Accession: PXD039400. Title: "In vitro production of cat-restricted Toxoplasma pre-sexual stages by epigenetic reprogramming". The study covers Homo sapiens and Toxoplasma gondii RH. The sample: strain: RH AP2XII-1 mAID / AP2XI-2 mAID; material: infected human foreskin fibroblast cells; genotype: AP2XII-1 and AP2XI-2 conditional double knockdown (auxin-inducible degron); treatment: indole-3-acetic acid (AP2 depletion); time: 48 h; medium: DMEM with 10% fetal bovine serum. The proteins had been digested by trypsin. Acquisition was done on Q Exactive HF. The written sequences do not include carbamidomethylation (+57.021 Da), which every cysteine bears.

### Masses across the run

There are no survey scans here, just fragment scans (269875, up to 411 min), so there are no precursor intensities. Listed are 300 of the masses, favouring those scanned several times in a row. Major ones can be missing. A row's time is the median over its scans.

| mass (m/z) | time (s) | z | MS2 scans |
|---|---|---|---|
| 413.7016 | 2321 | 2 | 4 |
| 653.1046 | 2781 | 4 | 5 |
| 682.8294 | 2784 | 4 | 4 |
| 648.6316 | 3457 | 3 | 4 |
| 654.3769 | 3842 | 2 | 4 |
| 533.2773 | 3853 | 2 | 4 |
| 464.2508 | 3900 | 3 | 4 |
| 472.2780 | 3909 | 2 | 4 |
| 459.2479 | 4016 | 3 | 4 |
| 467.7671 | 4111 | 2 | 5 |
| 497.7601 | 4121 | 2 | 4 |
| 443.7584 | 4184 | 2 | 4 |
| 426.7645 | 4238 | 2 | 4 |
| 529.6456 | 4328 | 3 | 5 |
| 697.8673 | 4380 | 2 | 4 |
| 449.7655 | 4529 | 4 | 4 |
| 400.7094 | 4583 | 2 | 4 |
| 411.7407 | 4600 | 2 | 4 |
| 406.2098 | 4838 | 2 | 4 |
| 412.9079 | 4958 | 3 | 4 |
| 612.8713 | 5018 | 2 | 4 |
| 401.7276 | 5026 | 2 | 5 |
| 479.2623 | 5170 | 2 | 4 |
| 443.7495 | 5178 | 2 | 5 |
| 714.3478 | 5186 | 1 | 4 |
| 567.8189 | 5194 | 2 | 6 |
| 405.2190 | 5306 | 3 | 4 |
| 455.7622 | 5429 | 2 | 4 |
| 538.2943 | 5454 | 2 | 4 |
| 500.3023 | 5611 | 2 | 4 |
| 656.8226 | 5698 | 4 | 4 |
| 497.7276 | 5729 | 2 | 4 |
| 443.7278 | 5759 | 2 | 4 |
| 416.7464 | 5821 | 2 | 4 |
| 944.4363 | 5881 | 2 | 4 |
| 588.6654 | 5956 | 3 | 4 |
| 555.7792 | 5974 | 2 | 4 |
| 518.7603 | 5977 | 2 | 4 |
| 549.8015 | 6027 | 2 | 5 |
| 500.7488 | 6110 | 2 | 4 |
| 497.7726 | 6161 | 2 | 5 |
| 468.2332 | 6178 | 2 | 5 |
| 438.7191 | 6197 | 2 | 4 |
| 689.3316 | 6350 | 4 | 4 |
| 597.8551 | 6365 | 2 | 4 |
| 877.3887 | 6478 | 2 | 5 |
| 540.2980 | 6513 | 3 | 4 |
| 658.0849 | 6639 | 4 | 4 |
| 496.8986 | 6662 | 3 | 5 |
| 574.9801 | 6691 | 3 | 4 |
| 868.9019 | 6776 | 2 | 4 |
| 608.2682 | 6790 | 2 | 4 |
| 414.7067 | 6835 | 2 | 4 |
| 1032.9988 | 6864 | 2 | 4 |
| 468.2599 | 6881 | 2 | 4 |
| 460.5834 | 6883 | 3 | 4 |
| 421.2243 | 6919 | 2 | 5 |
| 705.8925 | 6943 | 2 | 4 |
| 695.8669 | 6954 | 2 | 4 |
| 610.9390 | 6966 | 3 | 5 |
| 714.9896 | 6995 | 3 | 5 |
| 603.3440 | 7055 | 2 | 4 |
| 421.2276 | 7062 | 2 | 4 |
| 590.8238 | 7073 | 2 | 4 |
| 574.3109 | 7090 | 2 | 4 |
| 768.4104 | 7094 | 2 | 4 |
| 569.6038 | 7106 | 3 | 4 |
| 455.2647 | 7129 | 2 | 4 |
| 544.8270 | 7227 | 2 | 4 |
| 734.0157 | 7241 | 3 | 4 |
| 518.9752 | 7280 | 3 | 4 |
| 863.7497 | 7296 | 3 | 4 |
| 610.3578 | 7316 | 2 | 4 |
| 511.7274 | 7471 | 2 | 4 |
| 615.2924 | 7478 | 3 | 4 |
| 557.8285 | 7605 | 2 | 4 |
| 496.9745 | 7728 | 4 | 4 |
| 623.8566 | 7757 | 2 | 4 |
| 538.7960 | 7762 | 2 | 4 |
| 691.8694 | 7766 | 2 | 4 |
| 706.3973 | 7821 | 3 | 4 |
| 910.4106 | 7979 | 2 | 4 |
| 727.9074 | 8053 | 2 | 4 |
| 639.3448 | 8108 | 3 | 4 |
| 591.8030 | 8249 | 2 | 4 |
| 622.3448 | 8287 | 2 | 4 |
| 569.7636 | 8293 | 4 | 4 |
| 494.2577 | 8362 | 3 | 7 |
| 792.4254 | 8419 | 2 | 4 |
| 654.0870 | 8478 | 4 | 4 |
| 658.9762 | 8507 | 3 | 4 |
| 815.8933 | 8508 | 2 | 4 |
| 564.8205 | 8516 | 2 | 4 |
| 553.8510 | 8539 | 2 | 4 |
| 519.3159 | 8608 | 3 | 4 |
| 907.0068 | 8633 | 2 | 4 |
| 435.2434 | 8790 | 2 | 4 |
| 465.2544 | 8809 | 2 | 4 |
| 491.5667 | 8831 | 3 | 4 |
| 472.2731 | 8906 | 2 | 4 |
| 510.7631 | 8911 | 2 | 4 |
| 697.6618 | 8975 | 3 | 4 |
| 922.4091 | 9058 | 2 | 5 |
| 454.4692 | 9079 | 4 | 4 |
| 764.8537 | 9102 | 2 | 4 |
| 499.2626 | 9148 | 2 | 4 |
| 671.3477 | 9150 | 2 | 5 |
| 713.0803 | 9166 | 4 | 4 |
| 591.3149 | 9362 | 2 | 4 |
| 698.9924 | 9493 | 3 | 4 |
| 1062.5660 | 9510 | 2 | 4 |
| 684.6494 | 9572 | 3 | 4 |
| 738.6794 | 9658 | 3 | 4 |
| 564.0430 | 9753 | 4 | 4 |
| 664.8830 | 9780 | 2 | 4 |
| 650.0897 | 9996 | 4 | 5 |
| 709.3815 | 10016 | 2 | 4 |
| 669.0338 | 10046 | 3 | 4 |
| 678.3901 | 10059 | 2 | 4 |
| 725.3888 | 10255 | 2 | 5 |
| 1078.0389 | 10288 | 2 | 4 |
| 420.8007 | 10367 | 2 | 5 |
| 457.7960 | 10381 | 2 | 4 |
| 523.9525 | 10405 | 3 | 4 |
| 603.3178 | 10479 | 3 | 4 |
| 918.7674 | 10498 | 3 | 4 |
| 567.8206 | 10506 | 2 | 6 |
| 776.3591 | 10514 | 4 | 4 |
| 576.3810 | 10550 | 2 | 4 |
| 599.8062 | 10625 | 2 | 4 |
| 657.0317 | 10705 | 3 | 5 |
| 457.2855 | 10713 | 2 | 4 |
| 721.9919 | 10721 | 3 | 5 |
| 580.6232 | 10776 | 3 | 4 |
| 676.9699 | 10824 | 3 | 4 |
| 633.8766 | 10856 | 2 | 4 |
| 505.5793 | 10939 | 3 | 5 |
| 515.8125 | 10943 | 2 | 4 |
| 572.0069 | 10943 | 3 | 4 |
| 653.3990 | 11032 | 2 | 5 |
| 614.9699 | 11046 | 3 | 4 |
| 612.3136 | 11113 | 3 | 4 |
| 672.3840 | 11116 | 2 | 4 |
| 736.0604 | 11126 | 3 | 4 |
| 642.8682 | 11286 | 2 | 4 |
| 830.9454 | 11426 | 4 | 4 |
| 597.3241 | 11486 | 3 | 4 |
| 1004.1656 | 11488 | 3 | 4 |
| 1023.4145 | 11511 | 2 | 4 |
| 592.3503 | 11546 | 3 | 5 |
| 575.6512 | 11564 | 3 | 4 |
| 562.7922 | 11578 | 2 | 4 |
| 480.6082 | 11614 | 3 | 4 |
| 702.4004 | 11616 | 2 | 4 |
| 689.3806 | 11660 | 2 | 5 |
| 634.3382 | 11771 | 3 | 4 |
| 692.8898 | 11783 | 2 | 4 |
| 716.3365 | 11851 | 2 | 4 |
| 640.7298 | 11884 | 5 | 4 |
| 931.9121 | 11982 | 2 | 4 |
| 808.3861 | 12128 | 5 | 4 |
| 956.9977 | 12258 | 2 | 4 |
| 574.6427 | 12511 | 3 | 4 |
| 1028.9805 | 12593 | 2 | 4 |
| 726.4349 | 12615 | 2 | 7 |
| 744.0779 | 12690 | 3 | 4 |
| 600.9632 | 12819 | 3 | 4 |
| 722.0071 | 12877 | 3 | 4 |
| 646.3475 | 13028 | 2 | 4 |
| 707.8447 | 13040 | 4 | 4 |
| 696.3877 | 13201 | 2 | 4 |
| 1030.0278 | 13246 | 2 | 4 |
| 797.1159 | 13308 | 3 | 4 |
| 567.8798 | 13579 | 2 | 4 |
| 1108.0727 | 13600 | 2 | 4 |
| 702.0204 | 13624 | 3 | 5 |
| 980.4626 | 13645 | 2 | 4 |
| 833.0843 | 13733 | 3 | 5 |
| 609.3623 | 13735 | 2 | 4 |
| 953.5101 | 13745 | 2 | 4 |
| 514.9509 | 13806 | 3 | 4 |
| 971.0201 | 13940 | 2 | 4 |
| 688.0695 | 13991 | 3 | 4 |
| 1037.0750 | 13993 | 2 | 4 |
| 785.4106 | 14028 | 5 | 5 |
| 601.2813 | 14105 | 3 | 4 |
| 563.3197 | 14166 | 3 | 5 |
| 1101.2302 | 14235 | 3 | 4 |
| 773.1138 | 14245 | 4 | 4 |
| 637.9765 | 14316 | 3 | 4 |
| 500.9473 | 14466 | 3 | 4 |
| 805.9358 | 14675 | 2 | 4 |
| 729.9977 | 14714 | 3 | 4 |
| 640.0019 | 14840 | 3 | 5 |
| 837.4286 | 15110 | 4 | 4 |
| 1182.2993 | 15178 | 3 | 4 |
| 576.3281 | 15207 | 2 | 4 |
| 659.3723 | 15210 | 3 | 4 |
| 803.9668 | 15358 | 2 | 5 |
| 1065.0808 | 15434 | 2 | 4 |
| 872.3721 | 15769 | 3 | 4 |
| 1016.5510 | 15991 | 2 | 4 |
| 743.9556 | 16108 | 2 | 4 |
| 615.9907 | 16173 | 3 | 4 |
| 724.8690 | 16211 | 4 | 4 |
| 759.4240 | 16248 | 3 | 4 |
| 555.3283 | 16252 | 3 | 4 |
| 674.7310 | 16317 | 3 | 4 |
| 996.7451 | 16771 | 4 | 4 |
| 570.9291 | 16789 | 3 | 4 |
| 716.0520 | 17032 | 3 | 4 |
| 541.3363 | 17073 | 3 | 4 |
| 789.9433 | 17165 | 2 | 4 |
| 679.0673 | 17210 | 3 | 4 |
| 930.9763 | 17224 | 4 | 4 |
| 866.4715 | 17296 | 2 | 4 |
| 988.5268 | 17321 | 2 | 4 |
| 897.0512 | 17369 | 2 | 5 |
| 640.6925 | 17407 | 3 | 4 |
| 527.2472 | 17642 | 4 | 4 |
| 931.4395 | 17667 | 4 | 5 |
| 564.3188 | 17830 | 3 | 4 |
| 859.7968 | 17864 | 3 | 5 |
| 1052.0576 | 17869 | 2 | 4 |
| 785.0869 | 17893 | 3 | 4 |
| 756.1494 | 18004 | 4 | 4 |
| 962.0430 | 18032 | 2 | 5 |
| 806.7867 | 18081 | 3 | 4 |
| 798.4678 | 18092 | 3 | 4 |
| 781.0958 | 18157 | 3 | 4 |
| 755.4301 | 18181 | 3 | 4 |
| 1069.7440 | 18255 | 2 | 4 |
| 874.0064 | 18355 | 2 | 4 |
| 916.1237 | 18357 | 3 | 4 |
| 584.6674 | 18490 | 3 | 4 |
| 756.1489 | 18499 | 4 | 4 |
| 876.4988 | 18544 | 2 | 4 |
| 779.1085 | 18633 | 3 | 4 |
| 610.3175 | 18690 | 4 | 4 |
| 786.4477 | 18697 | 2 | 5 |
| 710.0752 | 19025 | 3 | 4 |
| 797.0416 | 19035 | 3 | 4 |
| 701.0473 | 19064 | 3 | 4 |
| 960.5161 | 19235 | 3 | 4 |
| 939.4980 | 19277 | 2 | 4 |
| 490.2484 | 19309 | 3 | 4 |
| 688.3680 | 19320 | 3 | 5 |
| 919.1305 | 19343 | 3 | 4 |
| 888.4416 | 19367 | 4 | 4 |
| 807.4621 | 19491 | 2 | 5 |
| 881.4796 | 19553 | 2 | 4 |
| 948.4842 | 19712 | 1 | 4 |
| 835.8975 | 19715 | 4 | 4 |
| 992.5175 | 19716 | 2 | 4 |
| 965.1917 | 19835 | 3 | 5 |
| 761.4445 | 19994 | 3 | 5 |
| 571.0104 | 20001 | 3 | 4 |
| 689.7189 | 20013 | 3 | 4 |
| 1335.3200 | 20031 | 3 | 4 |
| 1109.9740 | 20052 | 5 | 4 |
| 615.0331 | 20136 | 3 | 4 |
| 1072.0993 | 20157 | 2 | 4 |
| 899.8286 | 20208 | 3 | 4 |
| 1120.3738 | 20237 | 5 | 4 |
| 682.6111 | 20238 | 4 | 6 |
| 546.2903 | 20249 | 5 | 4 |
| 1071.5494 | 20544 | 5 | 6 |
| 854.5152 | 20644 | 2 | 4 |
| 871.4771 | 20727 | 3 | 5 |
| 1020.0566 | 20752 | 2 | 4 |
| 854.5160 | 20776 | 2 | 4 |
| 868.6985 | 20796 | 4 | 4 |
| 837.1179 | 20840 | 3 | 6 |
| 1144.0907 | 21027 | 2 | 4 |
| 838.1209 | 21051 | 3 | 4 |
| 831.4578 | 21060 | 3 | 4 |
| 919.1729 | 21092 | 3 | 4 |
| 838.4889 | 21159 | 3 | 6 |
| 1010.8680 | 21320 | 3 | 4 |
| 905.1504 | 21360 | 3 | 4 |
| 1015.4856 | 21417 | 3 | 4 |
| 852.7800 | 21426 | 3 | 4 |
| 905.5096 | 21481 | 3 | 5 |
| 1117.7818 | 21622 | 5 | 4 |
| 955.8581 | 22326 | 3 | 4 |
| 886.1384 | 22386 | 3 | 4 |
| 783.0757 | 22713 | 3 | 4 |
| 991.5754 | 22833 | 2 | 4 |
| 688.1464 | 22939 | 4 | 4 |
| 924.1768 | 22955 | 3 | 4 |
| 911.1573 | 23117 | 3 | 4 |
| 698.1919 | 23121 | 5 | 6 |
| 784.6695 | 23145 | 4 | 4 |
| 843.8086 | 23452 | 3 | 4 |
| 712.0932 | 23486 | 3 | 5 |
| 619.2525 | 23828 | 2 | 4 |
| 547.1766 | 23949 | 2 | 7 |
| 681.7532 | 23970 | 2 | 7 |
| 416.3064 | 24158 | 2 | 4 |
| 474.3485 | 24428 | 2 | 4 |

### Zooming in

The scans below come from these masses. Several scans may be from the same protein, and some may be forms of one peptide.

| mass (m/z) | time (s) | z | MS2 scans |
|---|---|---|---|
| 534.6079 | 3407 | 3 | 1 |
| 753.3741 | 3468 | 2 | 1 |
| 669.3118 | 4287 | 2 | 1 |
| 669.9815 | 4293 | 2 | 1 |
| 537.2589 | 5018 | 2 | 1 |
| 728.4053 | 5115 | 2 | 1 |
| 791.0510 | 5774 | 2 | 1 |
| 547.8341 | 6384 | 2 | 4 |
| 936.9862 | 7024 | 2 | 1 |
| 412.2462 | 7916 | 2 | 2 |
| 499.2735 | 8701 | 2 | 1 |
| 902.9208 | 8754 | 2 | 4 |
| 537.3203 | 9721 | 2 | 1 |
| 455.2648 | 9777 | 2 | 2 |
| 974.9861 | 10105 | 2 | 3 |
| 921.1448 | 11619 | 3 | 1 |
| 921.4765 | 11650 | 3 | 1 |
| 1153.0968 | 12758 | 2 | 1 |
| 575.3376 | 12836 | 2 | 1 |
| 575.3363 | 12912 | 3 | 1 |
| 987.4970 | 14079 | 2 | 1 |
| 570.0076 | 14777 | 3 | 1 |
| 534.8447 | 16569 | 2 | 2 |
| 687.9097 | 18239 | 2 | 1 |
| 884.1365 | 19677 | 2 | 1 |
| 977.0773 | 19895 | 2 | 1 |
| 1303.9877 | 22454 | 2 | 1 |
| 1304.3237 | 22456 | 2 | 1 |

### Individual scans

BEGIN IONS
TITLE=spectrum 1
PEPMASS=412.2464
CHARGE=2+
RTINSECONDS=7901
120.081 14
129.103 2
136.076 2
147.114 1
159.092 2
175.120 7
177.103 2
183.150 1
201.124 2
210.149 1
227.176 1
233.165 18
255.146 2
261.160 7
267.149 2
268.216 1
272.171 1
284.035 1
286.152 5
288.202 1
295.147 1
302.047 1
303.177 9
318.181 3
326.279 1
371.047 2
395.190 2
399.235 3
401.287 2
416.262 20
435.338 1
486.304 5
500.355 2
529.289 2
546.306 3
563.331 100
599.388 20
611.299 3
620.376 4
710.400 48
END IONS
Top candidate: LFFIGAR
Conf.: firm
Fragment matches: 120.081 (immonium F), 175.120 (y1), 233.165 (a2), 261.160 (b2), 267.149 (int. FF-CO), 286.152 (y3-NH3), 295.147 (int. FF), 303.177 (y3), 318.181 (int. FIG), 399.235 (y4-NH3), 416.262 (y4), 546.306 (y5-NH3), 563.331 (y5), 710.400 (y6)

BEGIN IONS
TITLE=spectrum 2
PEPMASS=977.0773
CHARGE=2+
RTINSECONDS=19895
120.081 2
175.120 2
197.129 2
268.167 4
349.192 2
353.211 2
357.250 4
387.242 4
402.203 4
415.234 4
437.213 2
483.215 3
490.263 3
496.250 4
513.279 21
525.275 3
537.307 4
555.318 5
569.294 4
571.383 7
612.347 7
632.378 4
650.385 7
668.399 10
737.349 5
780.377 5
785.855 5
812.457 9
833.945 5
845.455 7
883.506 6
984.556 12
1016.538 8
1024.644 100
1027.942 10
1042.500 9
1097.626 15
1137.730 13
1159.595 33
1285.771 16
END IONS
Top candidate: SGGLSPVAFLPLGSVTLPLK
Conf.: good
Fragment matches: 120.081 (immonium F), 268.167 (int. PVA), 357.250 (y3), 402.203 (b5), 415.234 (int. PVAF), 555.318 (int. PLGSVT), 571.383 (y5), 1024.644 (y10), 1137.730 (y11)

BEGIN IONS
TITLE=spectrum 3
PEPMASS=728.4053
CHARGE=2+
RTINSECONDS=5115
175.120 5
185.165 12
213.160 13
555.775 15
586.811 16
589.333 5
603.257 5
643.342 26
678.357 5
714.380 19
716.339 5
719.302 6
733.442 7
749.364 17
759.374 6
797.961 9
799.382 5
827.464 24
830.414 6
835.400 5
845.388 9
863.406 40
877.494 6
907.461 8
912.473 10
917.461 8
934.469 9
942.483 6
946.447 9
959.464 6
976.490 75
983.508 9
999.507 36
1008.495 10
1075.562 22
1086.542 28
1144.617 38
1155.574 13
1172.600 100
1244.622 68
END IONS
Top candidate: VIAPVLNCSQLNK
Conf.: firm
Fragment matches: 185.165 (a2), 213.160 (b2), 586.811 (y10²⁺), 589.333 (y5), 749.364 (y6), 845.388 (y7-H2O), 863.406 (y7), 959.464 (y8-NH3), 976.490 (y8), 1075.562 (y9)

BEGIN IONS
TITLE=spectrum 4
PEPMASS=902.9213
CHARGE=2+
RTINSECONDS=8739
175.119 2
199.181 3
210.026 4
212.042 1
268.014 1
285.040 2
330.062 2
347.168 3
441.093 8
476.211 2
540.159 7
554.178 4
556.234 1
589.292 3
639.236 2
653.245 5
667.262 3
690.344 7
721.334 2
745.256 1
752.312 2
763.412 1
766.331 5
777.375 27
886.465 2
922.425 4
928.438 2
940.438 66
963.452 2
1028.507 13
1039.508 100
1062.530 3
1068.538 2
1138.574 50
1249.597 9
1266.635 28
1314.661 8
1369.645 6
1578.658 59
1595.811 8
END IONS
Top candidate: no confident match

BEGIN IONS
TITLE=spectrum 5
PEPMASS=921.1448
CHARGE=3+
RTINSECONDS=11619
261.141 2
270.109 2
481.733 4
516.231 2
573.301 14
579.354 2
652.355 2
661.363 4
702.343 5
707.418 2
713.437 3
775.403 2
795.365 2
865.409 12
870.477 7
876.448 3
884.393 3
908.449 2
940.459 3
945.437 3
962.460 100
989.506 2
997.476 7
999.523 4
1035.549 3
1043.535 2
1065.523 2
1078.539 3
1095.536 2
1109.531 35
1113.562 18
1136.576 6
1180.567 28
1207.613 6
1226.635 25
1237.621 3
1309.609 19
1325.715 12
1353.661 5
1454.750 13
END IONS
Top candidate: FLGKPLGPPETTTLEAFPYEPEATR
Conf.: good
Fragment matches: 481.733 (y8²⁺), 573.301 (y5), 661.363 (b13-H2O²⁺), 702.343 (y6), 713.437 (b7), 865.409 (y7), 945.437 (y8-NH3), 962.460 (y8), 1109.531 (y9), 1180.567 (y10), 1309.609 (y11)
Likely interfering peptide: ASEVEVLNEYQFLTAK (2+), giving 516.231 (b5), 579.354 (y5), 870.477 (y7), 999.523 (y8), 1113.562 (y9), 1325.715 (y11), 1454.750 (y12)

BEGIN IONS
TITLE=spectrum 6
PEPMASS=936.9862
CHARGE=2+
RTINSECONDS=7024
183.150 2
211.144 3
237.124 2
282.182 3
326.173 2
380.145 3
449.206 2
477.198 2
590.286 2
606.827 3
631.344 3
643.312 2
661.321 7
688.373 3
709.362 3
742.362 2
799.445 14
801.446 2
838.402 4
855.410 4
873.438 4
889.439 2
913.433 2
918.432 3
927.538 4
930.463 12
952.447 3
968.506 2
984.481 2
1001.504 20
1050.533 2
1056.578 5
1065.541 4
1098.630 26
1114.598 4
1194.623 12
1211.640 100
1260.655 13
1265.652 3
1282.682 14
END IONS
Top candidate: TYDPLAPIAGNQQENLK with an M+1 precursor
Conf.: firm
Fragment matches: 183.150 (int. PL-CO), 211.144 (int. PL), 237.124 (a2), 282.182 (int. PLA), 326.173 (int. DPL), 380.145 (b3), 449.206 (a4), 477.198 (b4), 590.286 (b5), 631.344 (y5), 643.312 (b6-H2O), 661.321 (b6), 873.438 (y7), 913.433 (y8-NH3), 930.463 (y8), 984.481 (y9-NH3), 1001.504 (y9), 1114.598 (y10), 1194.623 (y11-NH3), 1211.640 (y11), 1265.652 (y12-NH3), 1282.682 (y12)

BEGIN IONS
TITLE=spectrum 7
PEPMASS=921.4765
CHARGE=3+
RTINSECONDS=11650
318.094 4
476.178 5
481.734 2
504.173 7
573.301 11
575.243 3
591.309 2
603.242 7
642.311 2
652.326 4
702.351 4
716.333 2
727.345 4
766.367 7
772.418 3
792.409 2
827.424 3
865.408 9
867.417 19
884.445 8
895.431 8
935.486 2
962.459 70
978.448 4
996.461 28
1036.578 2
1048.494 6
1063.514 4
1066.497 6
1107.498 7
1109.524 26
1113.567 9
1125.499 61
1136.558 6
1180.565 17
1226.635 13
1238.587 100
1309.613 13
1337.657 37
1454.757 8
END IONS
Top candidate: FLGKPLGPPETTTLEAFPYEPEATR with an M+1 precursor
Conf.: good
Fragment matches: 481.734 (y8²⁺), 573.301 (y5), 702.351 (y6), 865.408 (y7), 962.459 (y8), 1036.578 (b10), 1109.524 (y9), 1180.565 (y10), 1309.613 (y11)

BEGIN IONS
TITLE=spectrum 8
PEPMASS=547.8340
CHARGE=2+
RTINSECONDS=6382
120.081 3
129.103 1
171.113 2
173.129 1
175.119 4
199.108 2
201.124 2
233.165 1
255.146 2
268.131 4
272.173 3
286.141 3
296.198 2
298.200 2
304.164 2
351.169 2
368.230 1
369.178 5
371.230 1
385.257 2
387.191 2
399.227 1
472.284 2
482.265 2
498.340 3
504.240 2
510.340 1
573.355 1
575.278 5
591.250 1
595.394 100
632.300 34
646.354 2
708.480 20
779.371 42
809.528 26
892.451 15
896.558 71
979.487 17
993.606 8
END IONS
Top candidate: TPSTLPILPR
Conf.: firm
Fragment matches: 171.113 (a2), 175.119 (y1), 199.108 (b2), 255.146 (y2-NH3), 268.131 (b3-H2O), 272.173 (y2), 286.141 (b3), 298.200 (y5²⁺), 368.230 (y3-NH3), 369.178 (b4-H2O), 385.257 (y3), 387.191 (b4), 399.227 (int. PSTL), 482.265 (b5-H2O), 498.340 (y4), 595.394 (y5), 708.480 (y6), 809.528 (y7), 896.558 (y8), 993.606 (y9)

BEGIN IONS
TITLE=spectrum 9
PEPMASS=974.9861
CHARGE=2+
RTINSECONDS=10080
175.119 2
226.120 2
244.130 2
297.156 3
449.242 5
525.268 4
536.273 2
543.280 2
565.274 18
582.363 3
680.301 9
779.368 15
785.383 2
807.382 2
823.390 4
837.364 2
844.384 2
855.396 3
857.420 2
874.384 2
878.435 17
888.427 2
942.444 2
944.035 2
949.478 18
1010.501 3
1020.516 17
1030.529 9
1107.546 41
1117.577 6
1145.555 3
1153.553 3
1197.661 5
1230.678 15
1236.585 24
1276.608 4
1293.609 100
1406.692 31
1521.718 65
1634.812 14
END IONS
Top candidate: AATALDLGESAAVVDFNER
Conf.: firm
Fragment matches: 175.119 (y1), 226.120 (b3-H2O), 244.130 (b3), 297.156 (b4-H2O), 525.268 (b6-H2O), 543.280 (b6), 565.274 (y4), 680.301 (y5), 779.368 (y6), 878.435 (y7), 949.478 (y8), 1020.516 (y9), 1107.546 (y10), 1236.585 (y11), 1293.609 (y12), 1406.692 (y13), 1521.718 (y14), 1634.812 (y15)

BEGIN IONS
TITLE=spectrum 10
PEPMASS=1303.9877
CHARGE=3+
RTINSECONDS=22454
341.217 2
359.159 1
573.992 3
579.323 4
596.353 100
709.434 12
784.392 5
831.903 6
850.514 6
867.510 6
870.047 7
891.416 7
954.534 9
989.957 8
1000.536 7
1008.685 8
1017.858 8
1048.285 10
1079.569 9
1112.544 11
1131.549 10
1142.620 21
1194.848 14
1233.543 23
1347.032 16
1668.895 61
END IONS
Top candidate: SVDGVTELTDLLSCSFSDTVLPSALSASTSSALPPNLR with an M+2 precursor
Conf.: tentative
Fragment matches: 359.159 (b4), 579.323 (y5-NH3), 596.353 (y5), 709.434 (y6), 867.510 (y8), 954.534 (y9), 1112.544 (b11-H2O), 1142.620 (y11), 1668.895 (y17)

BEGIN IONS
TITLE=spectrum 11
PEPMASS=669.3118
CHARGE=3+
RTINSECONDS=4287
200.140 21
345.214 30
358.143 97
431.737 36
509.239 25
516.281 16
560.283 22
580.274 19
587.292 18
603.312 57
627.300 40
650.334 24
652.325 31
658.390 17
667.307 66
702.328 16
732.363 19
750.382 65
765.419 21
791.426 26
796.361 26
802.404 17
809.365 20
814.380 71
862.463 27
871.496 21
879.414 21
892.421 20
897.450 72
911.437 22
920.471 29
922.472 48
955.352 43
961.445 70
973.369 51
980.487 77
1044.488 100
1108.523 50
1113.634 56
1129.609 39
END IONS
Top candidate: EQEHYGDNIEMTTLPTK
Conf.: good
Fragment matches: 345.214 (y3), 791.426 (y7), 920.471 (y8), 955.352 (b8-H2O), 973.369 (b8), 1129.609 (y10-H2O)
Likely interfering peptide: QVM(+15.99)FFSATM(+15.99)NK (2+), giving 509.239 (y4), 580.274 (y5), 667.307 (y6), 814.380 (y7), 961.445 (y8)

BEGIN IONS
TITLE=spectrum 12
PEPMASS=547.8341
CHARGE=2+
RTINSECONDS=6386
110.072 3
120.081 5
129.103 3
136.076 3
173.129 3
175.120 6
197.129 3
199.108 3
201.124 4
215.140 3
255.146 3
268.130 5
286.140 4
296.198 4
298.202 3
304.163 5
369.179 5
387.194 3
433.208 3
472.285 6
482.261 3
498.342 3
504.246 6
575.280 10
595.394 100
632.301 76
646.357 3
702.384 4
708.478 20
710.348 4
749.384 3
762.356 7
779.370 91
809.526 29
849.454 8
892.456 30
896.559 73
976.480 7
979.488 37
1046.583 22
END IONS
Same precursor as scan 8 and at about the same time. The peaks in common include that scan's b3, y1, y4, y5, y5²⁺, y6, y7 and y8.
Top candidate: TPSTLPILPR
Conf.: firm
Fragment matches: 175.120 (y1), 197.129 (int. TL-H2O), 199.108 (b2), 215.140 (int. TL), 255.146 (y2-NH3), 268.130 (b3-H2O), 286.140 (b3), 298.202 (y5²⁺), 369.179 (b4-H2O), 482.261 (b5-H2O), 498.342 (y4), 595.394 (y5), 708.478 (y6), 809.526 (y7), 896.559 (y8)

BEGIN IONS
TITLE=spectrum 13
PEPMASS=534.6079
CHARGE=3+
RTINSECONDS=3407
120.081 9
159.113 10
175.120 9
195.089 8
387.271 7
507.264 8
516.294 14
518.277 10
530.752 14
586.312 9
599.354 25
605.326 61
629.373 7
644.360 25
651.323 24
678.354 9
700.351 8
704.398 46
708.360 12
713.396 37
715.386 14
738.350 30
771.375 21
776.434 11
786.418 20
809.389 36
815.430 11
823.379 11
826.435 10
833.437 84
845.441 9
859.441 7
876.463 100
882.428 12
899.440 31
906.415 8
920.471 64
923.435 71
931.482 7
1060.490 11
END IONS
Top candidate: SVLLEHNASGSANFR
Conf.: firm
Fragment matches: 120.081 (immonium F), 159.113 (a2), 175.120 (y1), 507.264 (y4), 530.752 (y10²⁺), 651.323 (y6), 708.360 (y13²⁺), 738.350 (y7), 809.389 (y8), 906.415 (y9-NH3), 923.435 (y9), 1060.490 (y10)

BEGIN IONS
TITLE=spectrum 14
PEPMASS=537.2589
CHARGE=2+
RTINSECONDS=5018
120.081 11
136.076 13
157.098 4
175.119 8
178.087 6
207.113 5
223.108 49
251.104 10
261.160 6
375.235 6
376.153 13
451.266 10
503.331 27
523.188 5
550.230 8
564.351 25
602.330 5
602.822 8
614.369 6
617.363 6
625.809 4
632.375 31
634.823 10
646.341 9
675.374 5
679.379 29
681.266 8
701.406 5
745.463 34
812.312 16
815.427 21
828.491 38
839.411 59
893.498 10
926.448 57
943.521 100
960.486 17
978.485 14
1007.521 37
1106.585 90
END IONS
Top candidate: FSCDILYR
Conf.: firm
Fragment matches: 120.081 (immonium F), 136.076 (immonium Y), 175.119 (y1), 207.113 (a2), 451.266 (y3), 564.351 (y4), 679.379 (y5), 839.411 (y6), 926.448 (y7)

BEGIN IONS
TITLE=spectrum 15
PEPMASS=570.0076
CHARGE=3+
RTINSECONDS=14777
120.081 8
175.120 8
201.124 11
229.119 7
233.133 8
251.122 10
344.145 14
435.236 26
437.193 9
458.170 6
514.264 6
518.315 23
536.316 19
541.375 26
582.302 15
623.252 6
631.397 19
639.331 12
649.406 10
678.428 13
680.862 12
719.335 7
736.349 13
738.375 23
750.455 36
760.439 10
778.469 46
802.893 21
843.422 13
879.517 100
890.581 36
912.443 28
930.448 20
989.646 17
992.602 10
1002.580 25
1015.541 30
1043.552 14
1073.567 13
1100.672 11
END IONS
Top candidate: MFQAIQVIVHPLALK
Conf.: good
Fragment matches: 120.081 (immonium F), 251.122 (a2), 541.375 (y5), 678.428 (y6), 890.581 (y8), 989.646 (y9), 1100.672 (y10-NH3)
Likely interfering peptide: M(+15.99)LTFLMLVR (2+), giving 175.120 (y1), 518.315 (y4), 631.397 (y5), 778.469 (y6), 879.517 (y7), 992.602 (y8)

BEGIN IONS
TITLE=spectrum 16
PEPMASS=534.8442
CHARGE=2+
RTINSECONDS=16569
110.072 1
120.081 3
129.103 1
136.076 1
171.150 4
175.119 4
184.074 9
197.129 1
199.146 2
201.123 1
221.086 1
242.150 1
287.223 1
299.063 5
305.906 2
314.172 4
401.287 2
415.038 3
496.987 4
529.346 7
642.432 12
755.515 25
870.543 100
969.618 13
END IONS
Top candidate: VVDLLQLLR
Conf.: firm
Fragment matches: 171.150 (a2), 175.119 (y1), 199.146 (b2), 242.150 (int. LQ), 314.172 (b3), 401.287 (y3), 529.346 (y4), 642.432 (y5), 755.515 (y6), 870.543 (y7), 969.618 (y8)

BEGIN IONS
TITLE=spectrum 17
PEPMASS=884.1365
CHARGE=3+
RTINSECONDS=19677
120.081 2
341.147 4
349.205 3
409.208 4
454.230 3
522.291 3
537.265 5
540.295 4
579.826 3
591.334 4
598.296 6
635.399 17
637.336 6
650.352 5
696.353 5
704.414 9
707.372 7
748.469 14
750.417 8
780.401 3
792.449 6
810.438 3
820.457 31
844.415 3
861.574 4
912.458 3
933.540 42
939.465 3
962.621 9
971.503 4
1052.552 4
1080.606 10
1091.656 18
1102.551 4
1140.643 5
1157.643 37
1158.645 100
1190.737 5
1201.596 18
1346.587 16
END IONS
Top candidate: DFSSGLEHVSDTALVETLLPLHLR with an M+1 precursor
Conf.: good
Fragment matches: 120.081 (immonium F), 635.399 (y5), 748.469 (y6), 861.574 (y7), 962.621 (y8), 1091.656 (y9), 1190.737 (y10), 1346.587 (b13)

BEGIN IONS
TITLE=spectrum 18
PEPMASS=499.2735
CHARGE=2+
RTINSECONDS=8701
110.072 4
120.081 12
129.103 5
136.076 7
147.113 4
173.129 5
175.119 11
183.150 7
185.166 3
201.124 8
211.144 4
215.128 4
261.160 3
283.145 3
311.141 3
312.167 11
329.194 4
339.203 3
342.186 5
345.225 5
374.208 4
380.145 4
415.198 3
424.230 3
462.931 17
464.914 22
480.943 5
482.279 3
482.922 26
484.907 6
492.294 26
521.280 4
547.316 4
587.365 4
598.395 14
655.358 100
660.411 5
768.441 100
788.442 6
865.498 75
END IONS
Top candidate: MPLYFIGR with an M+1 precursor
Conf.: firm
Fragment matches: 120.081 (immonium F), 136.076 (immonium Y), 175.119 (y1), 183.150 (int. PL-CO), 211.144 (int. PL), 261.160 (int. FI), 283.145 (int. YF-CO), 311.141 (int. YF), 342.186 (b3), 345.225 (y3), 374.208 (int. PLY), 492.294 (y4), 521.280 (int. PLYF), 655.358 (y5), 768.441 (y6), 865.498 (y7)

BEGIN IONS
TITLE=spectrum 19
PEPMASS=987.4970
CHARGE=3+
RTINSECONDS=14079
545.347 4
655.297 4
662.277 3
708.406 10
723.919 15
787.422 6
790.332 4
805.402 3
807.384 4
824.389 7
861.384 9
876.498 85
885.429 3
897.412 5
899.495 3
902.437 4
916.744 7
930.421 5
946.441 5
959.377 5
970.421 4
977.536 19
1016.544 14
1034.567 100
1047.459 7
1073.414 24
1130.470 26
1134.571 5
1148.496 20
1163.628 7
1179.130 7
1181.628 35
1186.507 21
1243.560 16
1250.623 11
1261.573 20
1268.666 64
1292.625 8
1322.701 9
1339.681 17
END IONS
Top candidate: GAGAFEEQAGETIIGSTASFGTPAYGTVLR with an M+2 precursor
Conf.: good
Fragment matches: 545.347 (y5), 662.277 (b7), 708.406 (y6), 790.332 (b8), 861.384 (b9), 876.498 (y8), 977.536 (y9), 1016.544 (y10-H2O), 1034.567 (y10), 1130.470 (b12-H2O), 1148.496 (b12), 1163.628 (y11-H2O), 1181.628 (y11), 1243.560 (b13-H2O), 1261.573 (b13), 1268.666 (y12), 1339.681 (y13)

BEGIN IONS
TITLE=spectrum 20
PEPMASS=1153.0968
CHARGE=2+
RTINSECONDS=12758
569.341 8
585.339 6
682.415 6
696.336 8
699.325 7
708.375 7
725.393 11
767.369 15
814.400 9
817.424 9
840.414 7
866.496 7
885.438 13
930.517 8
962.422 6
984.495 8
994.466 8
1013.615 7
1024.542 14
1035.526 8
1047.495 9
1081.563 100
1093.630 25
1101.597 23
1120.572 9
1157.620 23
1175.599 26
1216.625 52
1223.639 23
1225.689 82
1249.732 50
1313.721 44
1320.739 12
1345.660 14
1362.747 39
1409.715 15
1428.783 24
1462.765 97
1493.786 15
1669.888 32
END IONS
Top candidate: GQNLSASDFAGVNILTM(+15.99)PIPSR with an M+1 precursor
Conf.: tentative
Also possible: NDLDAVALMHPDGSAVVVVLNR - speculative
The fragments do not clearly separate these candidates.
Fragment matches, taking the likeliest candidate: 569.341 (y5), 817.424 (y7), 930.517 (y8), 1093.630 (y10-CH4SO), 1157.620 (y10), 1249.732 (y12-CH4SO), 1313.721 (y12), 1669.888 (y16-CH4SO)

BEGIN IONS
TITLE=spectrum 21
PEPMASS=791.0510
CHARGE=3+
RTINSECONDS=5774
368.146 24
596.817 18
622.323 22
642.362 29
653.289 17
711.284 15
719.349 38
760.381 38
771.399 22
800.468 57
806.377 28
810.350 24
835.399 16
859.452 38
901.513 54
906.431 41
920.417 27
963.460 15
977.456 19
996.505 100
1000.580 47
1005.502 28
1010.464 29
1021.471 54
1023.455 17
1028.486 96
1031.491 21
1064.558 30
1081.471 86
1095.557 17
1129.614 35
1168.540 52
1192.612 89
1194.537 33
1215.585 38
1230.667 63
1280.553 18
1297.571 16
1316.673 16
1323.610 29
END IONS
Top candidate: FSVLARPGEEEQPCEPLEAGR
Conf.: tentative
Fragment matches: 642.362 (y6), 771.399 (y7), 1010.464 (y9-H2O), 1028.486 (y9), 1215.585 (b11)

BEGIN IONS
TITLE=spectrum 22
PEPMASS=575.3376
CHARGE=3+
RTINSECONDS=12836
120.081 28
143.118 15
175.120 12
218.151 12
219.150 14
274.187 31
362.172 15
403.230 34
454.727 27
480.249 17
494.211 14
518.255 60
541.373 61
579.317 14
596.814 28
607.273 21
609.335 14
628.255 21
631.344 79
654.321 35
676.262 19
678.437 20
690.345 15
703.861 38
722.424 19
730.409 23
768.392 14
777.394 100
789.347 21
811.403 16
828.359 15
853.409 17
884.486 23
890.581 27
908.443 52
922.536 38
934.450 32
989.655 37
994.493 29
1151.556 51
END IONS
Relative to scan 15, this peptide measures about 15.99 Da heavier. Recurring here: scan 15's y5, y6, y8 and y9.
Top candidate: M(+15.99)FQAIQVIVHPLALK
Conf.: good
Fragment matches: 120.081 (immonium F), 494.211 (b4), 541.373 (y5), 678.437 (y6), 890.581 (y8), 989.655 (y9)

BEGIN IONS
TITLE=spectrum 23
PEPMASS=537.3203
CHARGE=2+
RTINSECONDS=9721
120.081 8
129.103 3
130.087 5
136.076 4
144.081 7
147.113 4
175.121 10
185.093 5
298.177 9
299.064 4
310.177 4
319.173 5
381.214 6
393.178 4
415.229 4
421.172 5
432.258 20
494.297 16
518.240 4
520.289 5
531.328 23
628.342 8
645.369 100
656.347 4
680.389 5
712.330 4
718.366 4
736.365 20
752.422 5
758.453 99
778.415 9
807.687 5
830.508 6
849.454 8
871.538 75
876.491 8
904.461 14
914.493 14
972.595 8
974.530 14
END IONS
Top candidate: TTLLNVLSGR
Conf.: firm
Fragment matches: 175.121 (y1), 185.093 (b2-H2O), 298.177 (b3-H2O), 319.173 (y3), 415.229 (y4-NH3), 432.258 (y4), 531.328 (y5), 628.342 (y6-NH3), 645.369 (y6), 758.453 (y7), 871.538 (y8), 972.595 (y9)

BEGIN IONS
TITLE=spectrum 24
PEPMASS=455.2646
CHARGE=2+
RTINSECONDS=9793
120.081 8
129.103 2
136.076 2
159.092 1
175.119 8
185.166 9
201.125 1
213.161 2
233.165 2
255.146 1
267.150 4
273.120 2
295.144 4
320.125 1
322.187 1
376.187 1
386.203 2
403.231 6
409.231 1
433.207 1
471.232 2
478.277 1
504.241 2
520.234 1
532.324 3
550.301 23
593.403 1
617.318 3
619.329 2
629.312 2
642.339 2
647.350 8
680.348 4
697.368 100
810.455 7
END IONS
Top candidate: VIFFLDR
Conf.: firm
Fragment matches: 120.081 (immonium F), 175.119 (y1), 185.166 (a2), 213.161 (b2), 267.150 (int. FF-CO), 273.120 (y2-NH3), 295.144 (int. FF), 376.187 (int. FLD), 386.203 (y3-NH3), 403.231 (y3), 550.301 (y4), 680.348 (y5-NH3), 697.368 (y5), 810.455 (y6)

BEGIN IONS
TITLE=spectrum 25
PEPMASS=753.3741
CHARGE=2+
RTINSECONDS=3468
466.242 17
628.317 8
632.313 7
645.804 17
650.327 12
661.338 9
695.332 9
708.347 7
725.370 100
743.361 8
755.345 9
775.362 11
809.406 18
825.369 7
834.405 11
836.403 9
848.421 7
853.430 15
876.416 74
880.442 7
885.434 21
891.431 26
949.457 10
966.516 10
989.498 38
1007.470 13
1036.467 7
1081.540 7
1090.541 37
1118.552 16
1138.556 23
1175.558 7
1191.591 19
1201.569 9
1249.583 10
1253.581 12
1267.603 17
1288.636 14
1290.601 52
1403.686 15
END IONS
Top candidate: HLNQMAPLYSDSK with an M+2 precursor
Conf.: tentative
Fragment matches: 695.332 (b6), 743.361 (precursor-H2O²⁺), 775.362 (b7-NH3), 809.406 (y7), 880.442 (y8), 1138.556 (b10-NH3), 1253.581 (y11)

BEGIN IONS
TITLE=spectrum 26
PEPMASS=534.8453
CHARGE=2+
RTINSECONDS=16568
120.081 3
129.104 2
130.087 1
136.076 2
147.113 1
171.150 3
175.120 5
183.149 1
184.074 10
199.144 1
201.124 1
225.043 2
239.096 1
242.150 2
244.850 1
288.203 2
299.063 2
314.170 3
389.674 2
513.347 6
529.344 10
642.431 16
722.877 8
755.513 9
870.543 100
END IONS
Same precursor as scan 16 and at about the same time. The peaks in common include scan 16's b2, b3, y1, y4, y5, y6 and y7.
Top candidate: VVDLLQLLR
Conf.: firm
Fragment matches: 171.150 (a2), 175.120 (y1), 199.144 (b2), 242.150 (int. LQ), 288.203 (y2), 314.170 (b3), 529.344 (y4), 642.431 (y5), 755.513 (y6), 870.543 (y7)

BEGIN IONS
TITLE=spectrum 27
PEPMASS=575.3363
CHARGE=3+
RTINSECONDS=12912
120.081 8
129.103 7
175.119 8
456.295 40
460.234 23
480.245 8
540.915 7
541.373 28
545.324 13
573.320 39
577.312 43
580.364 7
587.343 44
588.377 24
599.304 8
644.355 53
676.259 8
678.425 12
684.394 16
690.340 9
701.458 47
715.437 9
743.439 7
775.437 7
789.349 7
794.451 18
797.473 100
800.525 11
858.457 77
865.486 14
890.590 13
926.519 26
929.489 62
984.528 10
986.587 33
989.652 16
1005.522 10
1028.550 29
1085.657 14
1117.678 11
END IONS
Top candidate: LKEAELLEPLMPAIR with an M+1 precursor
Conf.: good
Fragment matches: 175.119 (y1), 456.295 (y4), 587.343 (y5), 684.394 (b6), 797.473 (b7), 926.519 (b8)

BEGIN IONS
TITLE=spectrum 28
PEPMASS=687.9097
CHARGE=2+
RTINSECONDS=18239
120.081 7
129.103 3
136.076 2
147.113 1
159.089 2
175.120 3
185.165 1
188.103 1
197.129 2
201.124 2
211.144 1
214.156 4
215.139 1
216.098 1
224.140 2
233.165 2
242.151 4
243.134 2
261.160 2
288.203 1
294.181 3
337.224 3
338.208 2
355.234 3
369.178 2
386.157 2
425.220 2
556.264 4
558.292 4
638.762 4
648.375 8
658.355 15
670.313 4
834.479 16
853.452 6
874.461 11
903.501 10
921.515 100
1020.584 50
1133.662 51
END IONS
Top candidate: QLLVSSVFAALAR
Conf.: firm
Fragment matches: 120.081 (immonium F), 175.120 (y1), 214.156 (a2), 224.140 (b2-H2O), 242.151 (b2), 337.224 (b3-H2O), 338.208 (b3-NH3), 355.234 (b3), 648.375 (y6), 834.479 (y8), 903.501 (y9-H2O), 921.515 (y9), 1020.584 (y10), 1133.662 (y11)

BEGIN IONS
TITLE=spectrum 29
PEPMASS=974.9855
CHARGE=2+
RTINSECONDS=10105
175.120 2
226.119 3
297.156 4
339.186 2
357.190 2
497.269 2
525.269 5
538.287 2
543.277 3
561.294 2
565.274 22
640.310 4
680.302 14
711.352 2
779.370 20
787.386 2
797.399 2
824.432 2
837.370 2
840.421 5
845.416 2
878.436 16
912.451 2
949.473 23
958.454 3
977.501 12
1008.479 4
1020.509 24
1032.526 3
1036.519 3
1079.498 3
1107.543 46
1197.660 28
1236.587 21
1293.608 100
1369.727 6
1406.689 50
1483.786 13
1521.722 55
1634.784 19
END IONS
The same precursor as scan 9 and at about the same time. The peaks in common include that scan's y7, y8, y9, y10, y11, y12, y13 and y14.
Top candidate: AATALDLGESAAVVDFNER
Conf.: firm
Fragment matches: 175.120 (y1), 226.119 (b3-H2O), 297.156 (b4-H2O), 525.269 (b6-H2O), 543.277 (b6), 565.274 (y4), 680.302 (y5), 779.370 (y6), 878.436 (y7), 949.473 (y8), 1020.509 (y9), 1107.543 (y10), 1236.587 (y11), 1293.608 (y12), 1406.689 (y13), 1521.722 (y14)

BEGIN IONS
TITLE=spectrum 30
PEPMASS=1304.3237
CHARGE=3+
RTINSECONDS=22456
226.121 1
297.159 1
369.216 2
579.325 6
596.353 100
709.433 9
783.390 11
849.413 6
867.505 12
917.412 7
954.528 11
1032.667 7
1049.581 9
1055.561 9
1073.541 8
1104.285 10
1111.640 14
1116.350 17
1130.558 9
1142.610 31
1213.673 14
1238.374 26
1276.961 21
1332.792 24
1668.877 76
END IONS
Top candidate: SVDGVTELTDLLSCSFSDTVLPSALSASTSSALPPNLR with an M+3 precursor
Conf.: tentative
Fragment matches: 579.325 (y5-NH3), 596.353 (y5), 709.433 (y6), 783.390 (b8-H2O), 867.505 (y8), 954.528 (y9), 1130.558 (b11), 1142.610 (y11), 1213.673 (y12), 1668.877 (y17)

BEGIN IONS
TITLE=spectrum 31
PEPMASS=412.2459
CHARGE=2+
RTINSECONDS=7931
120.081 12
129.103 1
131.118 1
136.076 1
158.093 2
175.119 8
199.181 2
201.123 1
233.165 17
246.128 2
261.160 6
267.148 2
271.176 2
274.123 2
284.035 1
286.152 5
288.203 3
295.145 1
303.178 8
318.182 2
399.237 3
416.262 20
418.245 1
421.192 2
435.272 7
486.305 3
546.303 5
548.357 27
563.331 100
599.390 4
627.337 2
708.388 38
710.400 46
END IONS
Same precursor as scan 1. Shared peaks include that scan's b2, y1, y3, y4, y5 and y6.
Top candidate: LFFIGAR
Conf.: firm
Fragment matches: 120.081 (immonium F), 158.093 (y1-NH3), 175.119 (y1), 233.165 (a2), 261.160 (b2), 267.148 (int. FF-CO), 286.152 (y3-NH3), 295.145 (int. FF), 303.178 (y3), 318.182 (int. FIG), 399.237 (y4-NH3), 416.262 (y4), 546.303 (y5-NH3), 563.331 (y5), 710.400 (y6)

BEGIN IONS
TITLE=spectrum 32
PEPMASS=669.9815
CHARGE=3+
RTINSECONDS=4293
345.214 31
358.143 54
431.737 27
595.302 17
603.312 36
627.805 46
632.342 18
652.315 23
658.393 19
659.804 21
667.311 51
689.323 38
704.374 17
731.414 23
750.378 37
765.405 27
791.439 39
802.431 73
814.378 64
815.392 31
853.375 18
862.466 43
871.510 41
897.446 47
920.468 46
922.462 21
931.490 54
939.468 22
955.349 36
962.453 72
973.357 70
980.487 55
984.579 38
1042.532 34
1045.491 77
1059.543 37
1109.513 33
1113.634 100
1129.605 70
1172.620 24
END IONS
Top candidate: EQEHYGDNIEMTTLPTK with an M+2 precursor
Conf.: good
Fragment matches: 345.214 (y3), 791.439 (y7), 920.468 (y8), 955.349 (b8-H2O), 973.357 (b8), 1129.605 (y10-H2O)

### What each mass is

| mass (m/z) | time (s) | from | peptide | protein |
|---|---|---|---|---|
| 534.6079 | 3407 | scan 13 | SVLLEHNASGSANFR | Cytoadherence-linked asexual protein (B6KQU6) |
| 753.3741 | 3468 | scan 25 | HLNQMAPLYSDSK with an M+2 precursor (uncertain) | Cytoadherence-linked asexual protein (B6KQU6), if the peptide is right |
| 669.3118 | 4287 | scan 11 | EQEHYGDNIEMTTLPTK | Cytoadherence-linked asexual protein (B6KQU6) |
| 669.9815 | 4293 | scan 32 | EQEHYGDNIEMTTLPTK with an M+2 precursor | Cytoadherence-linked asexual protein (B6KQU6) |
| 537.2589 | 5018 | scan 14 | FSCDILYR | Cytoadherence-linked asexual protein (B6KQU6) |
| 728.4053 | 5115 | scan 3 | VIAPVLNCSQLNK | Cytoadherence-linked asexual protein (B6KQU6) |
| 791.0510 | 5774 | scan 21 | FSVLARPGEEEQPCEPLEAGR (uncertain) | WD domain, G-beta repeat-containing protein (V5BM22), if the peptide is right |
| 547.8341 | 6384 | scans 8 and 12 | TPSTLPILPR | Cytoadherence-linked asexual protein (B6KQU6) |
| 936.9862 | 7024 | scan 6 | TYDPLAPIAGNQQENLK with an M+1 precursor | Cytoadherence-linked asexual protein (B6KQU6) |
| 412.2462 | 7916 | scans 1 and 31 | LFFIGAR | Cytoadherence-linked asexual protein (B6KQU6) |
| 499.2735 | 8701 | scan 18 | MPLYFIGR with an M+1 precursor | ABC transporter, putative (V5BEZ0) |
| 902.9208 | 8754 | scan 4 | unknown | - |
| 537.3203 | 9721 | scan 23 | TTLLNVLSGR | ABC transporter, putative (V5BEZ0) |
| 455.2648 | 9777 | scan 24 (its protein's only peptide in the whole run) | VIFFLDR | PA domain protein (A0A125YK79) (rests on one peptide) |
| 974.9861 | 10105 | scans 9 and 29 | AATALDLGESAAVVDFNER | Cytoadherence-linked asexual protein (B6KQU6) |
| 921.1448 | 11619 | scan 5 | FLGKPLGPPETTTLEAFPYEPEATR | Cytoadherence-linked asexual protein (B6KQU6) |
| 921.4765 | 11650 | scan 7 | FLGKPLGPPETTTLEAFPYEPEATR with an M+1 precursor | Cytoadherence-linked asexual protein (B6KQU6) |
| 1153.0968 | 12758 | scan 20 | GQNLSASDFAGVNILTM(+15.99)PIPSR with an M+1 precursor (uncertain) | Cytoadherence-linked asexual protein (B6KQU6), if the peptide is right |
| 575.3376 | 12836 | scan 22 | M(+15.99)FQAIQVIVHPLALK | Cytoadherence-linked asexual protein (B6KQU6) |
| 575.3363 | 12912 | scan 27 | LKEAELLEPLMPAIR with an M+1 precursor | COPB1 |
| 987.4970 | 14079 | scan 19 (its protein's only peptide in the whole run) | GAGAFEEQAGETIIGSTASFGTPAYGTVLR with an M+2 precursor | PA domain protein (A0A125YK79) (rests on one peptide) |
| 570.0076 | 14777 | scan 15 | MFQAIQVIVHPLALK | Cytoadherence-linked asexual protein (B6KQU6) |
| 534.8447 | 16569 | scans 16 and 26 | VVDLLQLLR | WD domain, G-beta repeat-containing protein (V5BM22) |
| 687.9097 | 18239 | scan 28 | QLLVSSVFAALAR | WD domain, G-beta repeat-containing protein (V5BM22) |
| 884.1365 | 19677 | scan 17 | DFSSGLEHVSDTALVETLLPLHLR with an M+1 precursor | WD domain, G-beta repeat-containing protein (V5BM22) |
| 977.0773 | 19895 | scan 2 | SGGLSPVAFLPLGSVTLPLK | WD domain, G-beta repeat-containing protein (V5BM22) |
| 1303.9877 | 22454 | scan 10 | SVDGVTELTDLLSCSFSDTVLPSALSASTSSALPPNLR with an M+2 precursor (uncertain) | Cytoadherence-linked asexual protein (B6KQU6), if the peptide is right |
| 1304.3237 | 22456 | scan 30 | SVDGVTELTDLLSCSFSDTVLPSALSASTSSALPPNLR with an M+3 precursor (uncertain) | Cytoadherence-linked asexual protein (B6KQU6), if the peptide is right |

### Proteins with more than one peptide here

- Scans 1, 3, 5, 6, 7, 8, 9, 11, 12, 13, 14, 15, 22, 29, 31 and 32: 10 peptides of Cytoadherence-linked asexual protein (BN1205_013470, B6KQU6, Toxoplasma gondii). These scans cover residues 41-57, 101-117, 183-195, 337-361, 371-377, 443-452, 467-493, 505-519 and 849-863 of its 1490 residues. Scans 10, 20, 25 and 30 may belong here too.
- Scans 2, 16, 17, 26 and 28: 4 peptides of WD domain, G-beta repeat-containing protein (TGVEG_272040, V5BM22, Toxoplasma gondii). These scans cover residues 479-487, 1079-1098, 1899-1911 and 2369-2392 of its 2869 residues. Scan 21 may belong here too.
- Scans 18 and 23: 2 peptides of ABC transporter, putative (BN1205_083990, V5BEZ0, Toxoplasma gondii). These scans cover residues 171-180 and 629-636 of its 812 residues.
- Scans 19 and 24: 2 peptides of PA domain protein (BN1205_096890, A0A125YK79, Toxoplasma gondii). These scans cover residues 100-129 and 176-182 of its 585 residues.